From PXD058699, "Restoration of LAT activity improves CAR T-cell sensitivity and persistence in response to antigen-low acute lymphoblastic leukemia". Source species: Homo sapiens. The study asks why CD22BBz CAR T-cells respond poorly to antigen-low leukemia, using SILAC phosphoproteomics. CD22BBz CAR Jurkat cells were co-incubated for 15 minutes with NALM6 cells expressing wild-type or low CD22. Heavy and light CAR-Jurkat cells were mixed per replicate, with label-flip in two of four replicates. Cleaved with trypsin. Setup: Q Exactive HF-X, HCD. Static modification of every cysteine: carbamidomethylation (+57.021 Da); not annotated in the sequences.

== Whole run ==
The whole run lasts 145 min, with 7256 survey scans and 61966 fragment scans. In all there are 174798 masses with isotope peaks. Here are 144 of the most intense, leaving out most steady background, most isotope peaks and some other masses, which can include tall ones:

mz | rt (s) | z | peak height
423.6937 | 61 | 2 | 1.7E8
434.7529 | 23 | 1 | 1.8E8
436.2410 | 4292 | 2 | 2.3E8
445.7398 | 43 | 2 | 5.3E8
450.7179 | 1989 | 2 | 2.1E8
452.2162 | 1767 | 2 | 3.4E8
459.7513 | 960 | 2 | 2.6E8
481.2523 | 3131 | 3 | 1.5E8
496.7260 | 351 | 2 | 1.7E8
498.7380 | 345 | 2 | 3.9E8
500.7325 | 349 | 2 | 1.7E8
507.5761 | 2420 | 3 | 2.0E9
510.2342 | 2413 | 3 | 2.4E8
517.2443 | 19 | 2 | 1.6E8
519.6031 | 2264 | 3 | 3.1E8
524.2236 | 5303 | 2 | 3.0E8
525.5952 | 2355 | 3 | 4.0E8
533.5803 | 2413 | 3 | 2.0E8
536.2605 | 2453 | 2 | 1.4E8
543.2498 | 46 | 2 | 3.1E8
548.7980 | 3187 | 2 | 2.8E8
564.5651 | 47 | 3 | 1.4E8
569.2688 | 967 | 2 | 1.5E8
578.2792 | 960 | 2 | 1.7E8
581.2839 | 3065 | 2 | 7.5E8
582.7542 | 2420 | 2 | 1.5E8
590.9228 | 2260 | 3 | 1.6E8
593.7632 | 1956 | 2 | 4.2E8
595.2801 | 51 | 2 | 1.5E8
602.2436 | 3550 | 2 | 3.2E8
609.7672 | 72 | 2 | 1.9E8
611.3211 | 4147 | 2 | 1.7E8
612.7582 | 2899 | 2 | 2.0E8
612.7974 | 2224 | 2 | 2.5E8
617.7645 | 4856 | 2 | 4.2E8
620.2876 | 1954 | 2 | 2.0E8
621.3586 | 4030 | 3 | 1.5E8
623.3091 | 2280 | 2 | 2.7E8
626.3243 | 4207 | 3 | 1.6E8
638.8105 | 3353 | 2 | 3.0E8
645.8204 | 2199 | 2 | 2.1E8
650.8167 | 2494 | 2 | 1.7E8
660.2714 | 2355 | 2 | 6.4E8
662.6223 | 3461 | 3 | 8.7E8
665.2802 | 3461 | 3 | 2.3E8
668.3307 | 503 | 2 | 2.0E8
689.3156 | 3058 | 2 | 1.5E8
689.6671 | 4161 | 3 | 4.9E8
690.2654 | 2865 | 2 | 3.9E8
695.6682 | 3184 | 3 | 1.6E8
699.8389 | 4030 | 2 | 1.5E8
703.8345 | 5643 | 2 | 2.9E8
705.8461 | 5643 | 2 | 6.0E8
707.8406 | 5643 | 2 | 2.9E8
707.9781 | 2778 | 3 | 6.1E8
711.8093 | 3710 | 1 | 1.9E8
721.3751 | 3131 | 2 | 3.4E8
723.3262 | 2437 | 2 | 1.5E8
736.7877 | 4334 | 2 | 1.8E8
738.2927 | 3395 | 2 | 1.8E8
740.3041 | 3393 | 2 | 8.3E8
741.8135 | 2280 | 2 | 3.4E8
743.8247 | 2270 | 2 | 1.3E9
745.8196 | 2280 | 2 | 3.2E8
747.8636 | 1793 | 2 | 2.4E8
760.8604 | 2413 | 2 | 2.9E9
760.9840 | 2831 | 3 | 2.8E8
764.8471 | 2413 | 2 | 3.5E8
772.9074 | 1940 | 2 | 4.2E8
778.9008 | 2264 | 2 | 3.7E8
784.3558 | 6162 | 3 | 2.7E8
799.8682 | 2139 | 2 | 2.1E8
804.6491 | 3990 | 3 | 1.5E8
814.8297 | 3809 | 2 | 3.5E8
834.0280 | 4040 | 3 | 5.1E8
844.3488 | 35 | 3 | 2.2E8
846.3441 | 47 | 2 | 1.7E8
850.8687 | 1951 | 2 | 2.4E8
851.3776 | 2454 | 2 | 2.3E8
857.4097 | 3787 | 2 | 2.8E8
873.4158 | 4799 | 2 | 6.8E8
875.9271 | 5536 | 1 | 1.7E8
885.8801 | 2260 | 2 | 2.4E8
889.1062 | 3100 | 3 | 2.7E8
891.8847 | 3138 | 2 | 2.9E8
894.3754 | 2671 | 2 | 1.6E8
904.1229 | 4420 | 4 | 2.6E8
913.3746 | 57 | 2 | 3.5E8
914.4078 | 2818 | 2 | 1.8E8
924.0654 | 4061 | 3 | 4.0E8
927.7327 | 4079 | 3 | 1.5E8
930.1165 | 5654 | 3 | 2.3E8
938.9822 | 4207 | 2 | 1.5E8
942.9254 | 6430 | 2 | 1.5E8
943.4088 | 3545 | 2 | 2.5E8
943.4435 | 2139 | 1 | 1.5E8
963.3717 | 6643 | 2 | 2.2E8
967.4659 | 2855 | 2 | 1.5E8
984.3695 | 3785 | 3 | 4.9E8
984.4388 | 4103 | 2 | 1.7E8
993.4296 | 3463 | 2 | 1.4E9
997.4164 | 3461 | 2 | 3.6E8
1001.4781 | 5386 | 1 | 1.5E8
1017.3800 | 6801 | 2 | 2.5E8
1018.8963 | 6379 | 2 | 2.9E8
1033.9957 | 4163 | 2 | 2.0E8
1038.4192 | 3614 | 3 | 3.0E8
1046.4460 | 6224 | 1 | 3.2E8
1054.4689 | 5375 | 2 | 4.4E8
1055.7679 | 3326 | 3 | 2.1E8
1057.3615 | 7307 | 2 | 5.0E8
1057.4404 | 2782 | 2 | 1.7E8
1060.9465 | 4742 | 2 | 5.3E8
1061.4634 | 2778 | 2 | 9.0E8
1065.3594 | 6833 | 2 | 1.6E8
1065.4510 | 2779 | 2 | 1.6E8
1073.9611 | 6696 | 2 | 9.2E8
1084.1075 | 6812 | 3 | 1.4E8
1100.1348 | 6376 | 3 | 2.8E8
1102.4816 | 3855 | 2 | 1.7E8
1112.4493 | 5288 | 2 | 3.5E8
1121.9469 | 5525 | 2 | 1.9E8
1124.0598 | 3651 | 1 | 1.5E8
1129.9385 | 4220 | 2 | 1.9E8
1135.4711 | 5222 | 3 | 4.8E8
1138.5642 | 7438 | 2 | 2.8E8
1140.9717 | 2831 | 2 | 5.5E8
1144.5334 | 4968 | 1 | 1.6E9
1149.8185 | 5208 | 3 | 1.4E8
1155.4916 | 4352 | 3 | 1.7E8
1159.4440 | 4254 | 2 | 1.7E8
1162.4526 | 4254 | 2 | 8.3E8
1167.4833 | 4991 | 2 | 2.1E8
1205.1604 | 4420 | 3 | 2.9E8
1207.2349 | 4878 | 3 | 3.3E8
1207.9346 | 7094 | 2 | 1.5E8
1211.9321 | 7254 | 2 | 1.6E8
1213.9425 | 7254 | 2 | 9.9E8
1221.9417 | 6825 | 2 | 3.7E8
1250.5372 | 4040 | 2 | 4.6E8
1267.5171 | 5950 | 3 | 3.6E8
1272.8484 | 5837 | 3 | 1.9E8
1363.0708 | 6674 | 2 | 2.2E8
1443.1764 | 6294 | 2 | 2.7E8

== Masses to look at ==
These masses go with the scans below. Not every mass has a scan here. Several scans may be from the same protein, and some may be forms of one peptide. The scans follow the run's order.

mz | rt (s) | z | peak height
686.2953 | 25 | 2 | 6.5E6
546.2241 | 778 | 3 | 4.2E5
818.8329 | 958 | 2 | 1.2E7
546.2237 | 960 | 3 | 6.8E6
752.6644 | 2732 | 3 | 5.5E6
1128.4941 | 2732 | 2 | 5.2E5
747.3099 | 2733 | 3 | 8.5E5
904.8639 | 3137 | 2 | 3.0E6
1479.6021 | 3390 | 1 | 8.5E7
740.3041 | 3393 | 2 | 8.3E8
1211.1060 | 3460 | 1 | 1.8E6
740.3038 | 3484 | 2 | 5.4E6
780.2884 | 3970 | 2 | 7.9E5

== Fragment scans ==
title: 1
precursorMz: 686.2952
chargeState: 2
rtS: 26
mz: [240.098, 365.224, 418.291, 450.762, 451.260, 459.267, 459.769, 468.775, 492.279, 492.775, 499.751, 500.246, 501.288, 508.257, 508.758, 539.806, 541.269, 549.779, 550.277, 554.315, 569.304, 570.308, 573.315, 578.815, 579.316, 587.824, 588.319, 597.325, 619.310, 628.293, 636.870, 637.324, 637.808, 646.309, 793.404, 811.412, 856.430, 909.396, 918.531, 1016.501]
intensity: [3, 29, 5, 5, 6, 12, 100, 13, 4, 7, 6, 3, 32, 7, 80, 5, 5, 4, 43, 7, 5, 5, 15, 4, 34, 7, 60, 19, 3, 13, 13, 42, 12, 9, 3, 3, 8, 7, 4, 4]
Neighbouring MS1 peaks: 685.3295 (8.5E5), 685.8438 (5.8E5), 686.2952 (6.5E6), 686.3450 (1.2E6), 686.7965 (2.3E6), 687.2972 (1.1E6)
Assignment: SST(+79.97)PPR(+6.02)QS(+79.97)PSR(+6.02) (35%); alternatively anything else (65%)
From: Serine/arginine repetitive matrix protein 2 (SRRM2, Q9UQ35), if the peptide is right
Fragment matches: 459.769 -> y8-H3PO4^2+, 508.758 -> y8^2+, 550.277 -> y9-H3PO4^2+, 365.224 -> y3, 909.396 -> b8-H3PO4, 499.751 -> y8-H2O^2+, 1016.501 -> y8, 918.531 -> y8-H3PO4, 500.246 -> y8-NH3^2+

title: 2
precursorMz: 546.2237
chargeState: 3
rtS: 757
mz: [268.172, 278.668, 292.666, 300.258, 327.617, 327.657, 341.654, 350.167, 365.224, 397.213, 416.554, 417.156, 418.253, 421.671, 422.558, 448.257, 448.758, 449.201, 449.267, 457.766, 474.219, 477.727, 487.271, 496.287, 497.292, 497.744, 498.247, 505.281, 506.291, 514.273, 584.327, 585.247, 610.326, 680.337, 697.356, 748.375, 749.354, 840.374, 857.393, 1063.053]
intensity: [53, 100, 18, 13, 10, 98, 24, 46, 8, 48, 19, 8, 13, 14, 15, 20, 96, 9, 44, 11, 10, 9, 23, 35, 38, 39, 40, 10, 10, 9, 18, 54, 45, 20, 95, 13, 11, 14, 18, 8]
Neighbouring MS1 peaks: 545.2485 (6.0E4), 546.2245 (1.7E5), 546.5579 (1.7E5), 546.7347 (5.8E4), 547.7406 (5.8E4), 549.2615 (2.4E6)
Assignment: SR(+6.02)S(+79.97)VS(+79.97)PCSNVESR(+6.02) (50%); alternatively S(+79.97)R(+6.02)SVS(+79.97)PCSNVESR(+6.02) (45%)
The doubt is over which residue is modified.
From: Serine/arginine repetitive matrix protein 2 (SRRM2, Q9UQ35)
Fragment matches, taking the likeliest candidate: 697.356 -> y6, 585.247 -> b5-H3PO4, 268.172 -> y2, 397.213 -> y3, 610.326 -> y5, 496.287 -> y4, 341.654 -> b6-H3PO4^2+, 680.337 -> y6-NH3, 857.393 -> y7, 421.671 -> b7-H3PO4^2+, 840.374 -> y7-NH3, 418.253 -> b4-H3PO4, 477.727 -> y8^2+, 417.156 -> b3

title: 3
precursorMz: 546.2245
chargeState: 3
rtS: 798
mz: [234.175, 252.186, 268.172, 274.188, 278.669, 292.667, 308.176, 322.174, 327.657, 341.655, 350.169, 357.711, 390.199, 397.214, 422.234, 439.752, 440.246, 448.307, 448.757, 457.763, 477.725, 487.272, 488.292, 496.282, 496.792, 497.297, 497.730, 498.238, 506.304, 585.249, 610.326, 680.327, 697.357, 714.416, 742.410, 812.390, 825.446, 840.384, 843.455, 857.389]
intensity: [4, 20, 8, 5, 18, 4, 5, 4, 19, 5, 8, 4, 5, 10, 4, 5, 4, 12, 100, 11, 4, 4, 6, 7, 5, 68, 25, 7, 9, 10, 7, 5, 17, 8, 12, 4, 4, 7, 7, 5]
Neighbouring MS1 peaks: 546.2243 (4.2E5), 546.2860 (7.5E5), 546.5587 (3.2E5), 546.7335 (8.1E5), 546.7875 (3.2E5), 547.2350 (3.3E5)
Assignment: S(+79.97)R(+6.02)SVS(+79.97)PCSNVESR(+6.02) (45%); alternatively SR(+6.02)S(+79.97)VS(+79.97)PCSNVESR(+6.02) (45%); alternatively S(+79.97)R(+6.02)S(+79.97)VSPCSNVESR(+6.02) (5%)
The doubt is over which residue is modified.
From: Serine/arginine repetitive matrix protein 2 (SRRM2, Q9UQ35)
Fragment matches, taking the likeliest candidate: 697.357 -> y6, 585.249 -> b5-H3PO4, 397.214 -> y3, 268.172 -> y2, 610.326 -> y5, 496.282 -> y4, 857.389 -> y7, 680.327 -> y6-NH3, 341.655 -> b6-H3PO4^2+, 477.725 -> y8^2+

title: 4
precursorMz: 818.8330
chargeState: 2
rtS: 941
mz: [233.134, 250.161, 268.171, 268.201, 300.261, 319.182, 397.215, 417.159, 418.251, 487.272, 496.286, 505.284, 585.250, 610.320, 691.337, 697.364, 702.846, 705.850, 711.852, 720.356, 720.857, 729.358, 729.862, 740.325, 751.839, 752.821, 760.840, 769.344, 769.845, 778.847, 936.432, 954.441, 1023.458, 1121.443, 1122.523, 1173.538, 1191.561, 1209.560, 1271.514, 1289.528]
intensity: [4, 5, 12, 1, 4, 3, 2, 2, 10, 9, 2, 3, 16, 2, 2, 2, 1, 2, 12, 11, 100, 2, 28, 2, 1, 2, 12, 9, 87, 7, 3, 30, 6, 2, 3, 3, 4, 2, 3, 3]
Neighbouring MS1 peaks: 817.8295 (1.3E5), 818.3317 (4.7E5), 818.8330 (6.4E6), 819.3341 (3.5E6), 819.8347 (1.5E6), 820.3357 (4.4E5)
Assignment: SR(+6.02)S(+79.97)VS(+79.97)PCSNVESR(+6.02) (85%); alternatively S(+79.97)R(+6.02)SVS(+79.97)PCSNVESR(+6.02) (10%)
The doubt is over which residue is modified.
From: Serine/arginine repetitive matrix protein 2 (SRRM2, Q9UQ35)
Fragment matches, taking the likeliest candidate: 769.845 -> precursor-H3PO4^2+, 954.441 -> y8, 585.250 -> b5-H3PO4, 268.171 -> y2, 418.251 -> b4-H3PO4, 1023.458 -> y9-H3PO4, 250.161 -> b2, 233.134 -> b2-NH3, 1122.523 -> y10-H3PO4, 1271.514 -> b11-H3PO4, 1289.528 -> y11-H3PO4, 319.182 -> b3-H3PO4, 936.432 -> y8-H2O, 397.215 -> y3, 697.364 -> y6, 496.286 -> y4, 1121.443 -> y9, 417.159 -> b3, 610.320 -> y5

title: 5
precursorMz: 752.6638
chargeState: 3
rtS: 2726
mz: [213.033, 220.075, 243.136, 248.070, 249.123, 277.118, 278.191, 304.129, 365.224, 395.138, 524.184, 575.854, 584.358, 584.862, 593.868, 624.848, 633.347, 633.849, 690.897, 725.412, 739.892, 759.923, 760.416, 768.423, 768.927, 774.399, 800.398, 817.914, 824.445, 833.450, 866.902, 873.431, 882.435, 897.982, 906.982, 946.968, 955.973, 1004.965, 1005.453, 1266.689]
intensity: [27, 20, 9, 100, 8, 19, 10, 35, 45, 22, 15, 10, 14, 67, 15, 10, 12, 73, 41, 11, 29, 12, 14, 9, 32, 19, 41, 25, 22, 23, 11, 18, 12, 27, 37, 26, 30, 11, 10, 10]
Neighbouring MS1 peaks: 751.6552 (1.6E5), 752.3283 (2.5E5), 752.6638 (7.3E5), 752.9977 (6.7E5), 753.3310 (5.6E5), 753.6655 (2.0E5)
Assignment: SCFESS(+79.97)PDPELK(+4.03)SR(+6.02)T(+79.97)PSR(+6.02) (75%); alternatively SCFESS(+79.97)PDPELK(+4.03)S(+79.97)R(+6.02)TPSR(+6.02) (15%); alternatively anything else (10%)
The doubt is over which residue is modified.
From: Serine/arginine repetitive matrix protein 2 (SRRM2, Q9UQ35)
Fragment matches, taking the likeliest candidate: 248.070 -> b2, 633.849 -> y10^2+, 584.862 -> y10-H3PO4^2+, 365.224 -> y3, 690.897 -> y12-H3PO4^2+, 955.973 -> y16-H3PO4^2+, 739.892 -> y12^2+, 817.914 -> y14-H3PO4^2+, 395.138 -> b3, 220.075 -> a2, 774.399 -> y13-H3PO4^2+, 277.118 -> internal FE, 524.184 -> b4, 882.435 -> y15-H3PO4^2+, 1004.965 -> y16^2+, 866.902 -> y14^2+, 1266.689 -> y10, 624.848 -> y10-H2O^2+, 243.136 -> internal EL, 249.123 -> internal FE-CO

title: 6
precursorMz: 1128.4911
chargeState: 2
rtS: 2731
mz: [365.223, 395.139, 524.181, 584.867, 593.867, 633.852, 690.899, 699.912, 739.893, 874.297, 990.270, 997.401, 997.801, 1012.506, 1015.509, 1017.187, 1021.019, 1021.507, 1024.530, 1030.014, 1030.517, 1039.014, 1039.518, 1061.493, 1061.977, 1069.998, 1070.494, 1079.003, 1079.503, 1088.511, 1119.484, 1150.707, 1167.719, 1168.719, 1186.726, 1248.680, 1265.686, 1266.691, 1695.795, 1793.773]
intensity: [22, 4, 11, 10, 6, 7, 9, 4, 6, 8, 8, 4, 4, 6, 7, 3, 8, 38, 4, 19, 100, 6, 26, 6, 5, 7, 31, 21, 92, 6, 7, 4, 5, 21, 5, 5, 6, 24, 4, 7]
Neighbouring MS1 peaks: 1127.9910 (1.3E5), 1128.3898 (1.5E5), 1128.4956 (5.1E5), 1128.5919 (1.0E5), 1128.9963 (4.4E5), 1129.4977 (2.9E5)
Assignment: SCFESS(+79.97)PDPELK(+4.03)SR(+6.02)T(+79.97)PSR(+6.02) (70%); alternatively SCFESS(+79.97)PDPELK(+4.03)S(+79.97)R(+6.02)TPSR(+6.02) (10%); alternatively SCFES(+79.97)SPDPELK(+4.03)SR(+6.02)T(+79.97)PSR(+6.02) (5%); alternatively anything else (15%)
The doubt is over which residue is modified.
From: Serine/arginine repetitive matrix protein 2 (SRRM2, Q9UQ35)
Fragment matches, taking the likeliest candidate: 1079.503 -> precursor-H3PO4^2+, 1266.691 -> y10, 365.223 -> y3, 1168.719 -> y10-H3PO4, 524.181 -> b4, 584.867 -> y10-H3PO4^2+, 690.899 -> y12-H3PO4^2+, 633.852 -> y10^2+, 1793.773 -> b15-H3PO4, 1119.484 -> precursor-H2O^2+, 739.893 -> y12^2+, 1248.680 -> y10-H2O, 395.139 -> b3

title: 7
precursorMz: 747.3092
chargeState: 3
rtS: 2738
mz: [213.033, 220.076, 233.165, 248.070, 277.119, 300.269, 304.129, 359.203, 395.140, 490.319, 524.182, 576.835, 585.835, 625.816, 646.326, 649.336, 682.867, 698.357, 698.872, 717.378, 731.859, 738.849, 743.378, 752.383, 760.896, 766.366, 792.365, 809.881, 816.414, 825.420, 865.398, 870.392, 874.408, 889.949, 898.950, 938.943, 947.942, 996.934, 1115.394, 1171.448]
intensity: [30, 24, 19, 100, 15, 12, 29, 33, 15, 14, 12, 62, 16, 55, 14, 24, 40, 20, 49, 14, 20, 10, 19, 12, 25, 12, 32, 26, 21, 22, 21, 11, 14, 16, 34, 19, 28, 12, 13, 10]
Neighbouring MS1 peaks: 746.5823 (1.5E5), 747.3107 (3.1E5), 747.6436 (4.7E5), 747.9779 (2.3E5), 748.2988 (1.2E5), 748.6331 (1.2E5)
Assignment: SCFESS(+79.97)PDPELKSRT(+79.97)PSR (60%); alternatively SCFESS(+79.97)PDPELKS(+79.97)RTPSR (20%); alternatively anything else (20%)
The doubt is over which residue is modified.
From: Serine/arginine repetitive matrix protein 2 (SRRM2, Q9UQ35)
Fragment matches, taking the likeliest candidate: 248.070 -> b2, 576.835 -> y10-H3PO4^2+, 625.816 -> y10^2+, 682.867 -> y12-H3PO4^2+, 359.203 -> y3, 947.942 -> y16-H3PO4^2+, 809.881 -> y14-H3PO4^2+, 220.076 -> a2, 731.859 -> y12^2+, 277.119 -> internal FE, 395.140 -> b3, 874.408 -> y15-H3PO4^2+, 524.182 -> b4, 766.366 -> y13-H3PO4^2+, 996.934 -> y16^2+

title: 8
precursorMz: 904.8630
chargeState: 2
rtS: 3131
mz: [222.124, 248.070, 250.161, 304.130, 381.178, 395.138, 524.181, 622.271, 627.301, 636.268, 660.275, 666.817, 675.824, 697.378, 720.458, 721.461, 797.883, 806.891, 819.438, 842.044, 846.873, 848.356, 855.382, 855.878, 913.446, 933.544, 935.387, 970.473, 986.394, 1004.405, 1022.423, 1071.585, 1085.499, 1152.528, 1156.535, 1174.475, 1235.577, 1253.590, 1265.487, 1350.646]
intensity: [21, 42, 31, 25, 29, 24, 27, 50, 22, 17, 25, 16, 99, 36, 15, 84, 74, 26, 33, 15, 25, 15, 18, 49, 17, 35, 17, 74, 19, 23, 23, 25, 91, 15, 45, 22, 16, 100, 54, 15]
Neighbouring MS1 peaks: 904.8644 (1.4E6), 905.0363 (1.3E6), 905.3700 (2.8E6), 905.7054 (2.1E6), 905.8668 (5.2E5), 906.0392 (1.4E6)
Assignment: SCFESS(+79.97)PDPELK(+4.03)S(+79.97)R(+6.02) (50%); alternatively SCFES(+79.97)SPDPELK(+4.03)S(+79.97)R(+6.02) (40%)
The doubt is over which residue is modified.
From: Serine/arginine repetitive matrix protein 2 (SRRM2, Q9UQ35)
Fragment matches, taking the likeliest candidate: 721.461 -> y6-H3PO4, 855.878 -> precursor-H3PO4^2+, 248.070 -> b2, 933.544 -> y8-H3PO4, 819.438 -> y6, 250.161 -> y2-H3PO4, 524.181 -> b4, 395.138 -> b3

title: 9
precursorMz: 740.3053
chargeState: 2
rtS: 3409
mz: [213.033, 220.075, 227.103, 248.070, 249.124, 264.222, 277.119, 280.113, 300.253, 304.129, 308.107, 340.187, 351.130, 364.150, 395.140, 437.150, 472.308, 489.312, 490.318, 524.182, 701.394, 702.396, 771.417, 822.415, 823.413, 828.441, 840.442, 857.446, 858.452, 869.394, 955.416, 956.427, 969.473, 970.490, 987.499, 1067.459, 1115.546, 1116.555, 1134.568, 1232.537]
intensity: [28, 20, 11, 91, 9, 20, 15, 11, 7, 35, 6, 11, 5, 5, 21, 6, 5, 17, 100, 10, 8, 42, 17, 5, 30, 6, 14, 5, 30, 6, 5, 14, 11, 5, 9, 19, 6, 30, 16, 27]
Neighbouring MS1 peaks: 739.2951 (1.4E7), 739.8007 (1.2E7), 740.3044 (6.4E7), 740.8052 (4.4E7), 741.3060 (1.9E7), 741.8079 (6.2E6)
Assignment: SCFESS(+79.97)PDPELK(+4.03) (99%)
From: Serine/arginine repetitive matrix protein 2 (SRRM2, Q9UQ35)
Fragment matches: 490.318 -> y4, 248.070 -> b2, 702.396 -> y6, 858.452 -> y8-H3PO4, 1232.537 -> y10, 395.140 -> b3, 264.222 -> y2, 220.075 -> a2, 1067.459 -> y9-H2O, 771.417 -> y7-H3PO4, 1134.568 -> y10-H3PO4, 277.119 -> internal FE, 956.427 -> y8, 227.103 -> internal PE, 280.113 -> internal CF-CO, 340.187 -> internal PEL, 524.182 -> b4, 249.124 -> internal FE-CO, 987.499 -> y9-H3PO4, 308.107 -> internal CF, 437.150 -> internal CFE, 869.394 -> y7, 364.150 -> internal FES, 472.308 -> y4-H2O

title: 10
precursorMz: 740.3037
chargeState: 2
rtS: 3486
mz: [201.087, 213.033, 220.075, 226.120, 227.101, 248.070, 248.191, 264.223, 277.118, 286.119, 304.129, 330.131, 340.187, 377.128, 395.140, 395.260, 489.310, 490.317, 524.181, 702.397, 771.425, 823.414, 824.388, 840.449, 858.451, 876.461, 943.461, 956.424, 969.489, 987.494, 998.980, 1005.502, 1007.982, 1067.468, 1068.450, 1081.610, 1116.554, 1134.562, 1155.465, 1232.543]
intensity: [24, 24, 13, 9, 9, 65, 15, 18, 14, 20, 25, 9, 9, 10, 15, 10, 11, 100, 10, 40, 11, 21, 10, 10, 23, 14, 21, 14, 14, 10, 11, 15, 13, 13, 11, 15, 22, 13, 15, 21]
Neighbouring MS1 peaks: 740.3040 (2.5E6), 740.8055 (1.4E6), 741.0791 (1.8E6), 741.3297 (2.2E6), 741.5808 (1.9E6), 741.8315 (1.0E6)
Same precursor as scan 9. The peaks in common include scan 9's b2, b3, b4, y2, y4, y6, y8 and y10.
Assignment: SCFESS(+79.97)PDPELK(+4.03) (95%)
From: Serine/arginine repetitive matrix protein 2 (SRRM2, Q9UQ35)
Fragment matches: 490.317 -> y4, 248.070 -> b2, 702.397 -> y6, 858.451 -> y8-H3PO4, 1232.543 -> y10, 264.223 -> y2, 395.140 -> b3, 277.118 -> internal FE, 956.424 -> y8, 220.075 -> a2, 1134.562 -> y10-H3PO4, 1067.468 -> y9-H2O, 771.425 -> y7-H3PO4, 1068.450 -> y9-NH3, 377.128 -> b3-H2O, 987.494 -> y9-H3PO4, 524.181 -> b4, 227.101 -> internal PE, 340.187 -> internal PEL

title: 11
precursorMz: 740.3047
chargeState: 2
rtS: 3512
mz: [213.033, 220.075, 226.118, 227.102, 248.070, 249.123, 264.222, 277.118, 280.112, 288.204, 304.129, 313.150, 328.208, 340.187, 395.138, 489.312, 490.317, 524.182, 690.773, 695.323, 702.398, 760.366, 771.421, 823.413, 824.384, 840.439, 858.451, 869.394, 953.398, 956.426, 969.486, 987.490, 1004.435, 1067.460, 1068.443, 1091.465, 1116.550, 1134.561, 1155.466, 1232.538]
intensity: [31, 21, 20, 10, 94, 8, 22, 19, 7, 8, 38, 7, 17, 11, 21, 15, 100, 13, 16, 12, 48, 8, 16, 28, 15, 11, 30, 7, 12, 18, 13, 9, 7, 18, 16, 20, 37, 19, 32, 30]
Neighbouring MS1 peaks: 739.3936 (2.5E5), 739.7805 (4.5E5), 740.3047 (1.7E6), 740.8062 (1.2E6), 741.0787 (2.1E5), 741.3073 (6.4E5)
Same precursor as scan 9, but 2 min later. The peaks in common include that scan's b3, b4, y2, y4, y6, y7, y8 and y10.
Assignment: SCFESS(+79.97)PDPELK(+4.03) (99%)
From: Serine/arginine repetitive matrix protein 2 (SRRM2, Q9UQ35)
Fragment matches: 490.317 -> y4, 248.070 -> b2, 702.398 -> y6, 1232.538 -> y10, 858.451 -> y8-H3PO4, 264.222 -> y2, 395.138 -> b3, 220.075 -> a2, 277.118 -> internal FE, 1134.561 -> y10-H3PO4, 1067.460 -> y9-H2O, 956.426 -> y8, 1068.443 -> y9-NH3, 771.421 -> y7-H3PO4, 524.182 -> b4, 340.187 -> internal PEL, 227.102 -> internal PE, 987.490 -> y9-H3PO4, 249.123 -> internal FE-CO, 869.394 -> y7

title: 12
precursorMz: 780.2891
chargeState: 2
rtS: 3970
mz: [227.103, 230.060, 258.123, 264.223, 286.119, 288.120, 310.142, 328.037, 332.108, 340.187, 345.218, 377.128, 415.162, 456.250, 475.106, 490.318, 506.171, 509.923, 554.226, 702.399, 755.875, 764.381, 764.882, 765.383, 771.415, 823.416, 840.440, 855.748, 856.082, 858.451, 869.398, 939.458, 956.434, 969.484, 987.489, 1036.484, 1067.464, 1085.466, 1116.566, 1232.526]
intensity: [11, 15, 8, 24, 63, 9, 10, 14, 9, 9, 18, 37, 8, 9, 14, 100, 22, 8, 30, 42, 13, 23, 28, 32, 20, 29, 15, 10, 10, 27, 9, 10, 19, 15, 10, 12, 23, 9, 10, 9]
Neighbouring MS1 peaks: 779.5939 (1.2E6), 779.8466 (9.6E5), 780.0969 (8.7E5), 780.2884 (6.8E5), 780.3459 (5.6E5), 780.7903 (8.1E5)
Against scan 9, the neutral mass is about 79.97 Da heavier. Shared peaks include scan 9's y2, y4, y6, y7 and y8. Moved by the same mass: scan 9's b2 to 328.037, b3 to 475.106.
Assignment: S(+79.97)CFESS(+79.97)PDPELK(+4.03) (99%)
From: Serine/arginine repetitive matrix protein 2 (SRRM2, Q9UQ35)
Fragment matches: 490.318 -> y4, 702.399 -> y6, 377.128 -> b3-H3PO4, 858.451 -> y8-H3PO4, 264.223 -> y2, 1067.464 -> y9-H2O, 506.171 -> b4-H3PO4, 771.415 -> y7-H3PO4, 956.434 -> y8, 230.060 -> b2-H3PO4, 328.037 -> b2, 475.106 -> b3, 227.103 -> internal PE, 987.489 -> y9-H3PO4, 310.142 -> internal PDP, 869.398 -> y7, 340.187 -> internal PEL, 1085.466 -> y9

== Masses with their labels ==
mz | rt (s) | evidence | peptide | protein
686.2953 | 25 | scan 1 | SST(+79.97)PPR(+6.02)QS(+79.97)PSR(+6.02) (only a guess) | SRRM2, if the peptide is right
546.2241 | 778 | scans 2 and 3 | SR(+6.02)S(+79.97)VS(+79.97)PCSNVESR(+6.02) (site uncertain) | SRRM2
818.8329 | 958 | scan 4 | SR(+6.02)S(+79.97)VS(+79.97)PCSNVESR(+6.02) (site uncertain) | SRRM2
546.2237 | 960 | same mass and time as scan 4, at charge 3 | SR(+6.02)S(+79.97)VS(+79.97)PCSNVESR(+6.02) (site uncertain) | SRRM2
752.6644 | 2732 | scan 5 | SCFESS(+79.97)PDPELK(+4.03)SR(+6.02)T(+79.97)PSR(+6.02) (site uncertain) | SRRM2
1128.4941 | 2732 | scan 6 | SCFESS(+79.97)PDPELK(+4.03)SR(+6.02)T(+79.97)PSR(+6.02) (site uncertain) | SRRM2
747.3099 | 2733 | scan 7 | SCFESS(+79.97)PDPELKSRT(+79.97)PSR (site uncertain) | SRRM2
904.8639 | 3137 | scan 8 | SCFESS(+79.97)PDPELK(+4.03)S(+79.97)R(+6.02) (site uncertain) | SRRM2
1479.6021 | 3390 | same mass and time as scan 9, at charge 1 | SCFESS(+79.97)PDPELK(+4.03) | SRRM2
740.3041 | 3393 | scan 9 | SCFESS(+79.97)PDPELK(+4.03) | SRRM2
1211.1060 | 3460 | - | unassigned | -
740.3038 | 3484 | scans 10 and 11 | SCFESS(+79.97)PDPELK(+4.03) | SRRM2
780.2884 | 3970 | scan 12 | S(+79.97)CFESS(+79.97)PDPELK(+4.03) | SRRM2

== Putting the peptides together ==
- Scans 2, 3, 4, 5, 6, 7, 8, 9, 10, 11 and 12: 4 peptides of Serine/arginine repetitive matrix protein 2 (SRRM2, Q9UQ35). These scans cover residues 871-888 and 950-962 of its 2752 residues. Scan 1 may belong here too.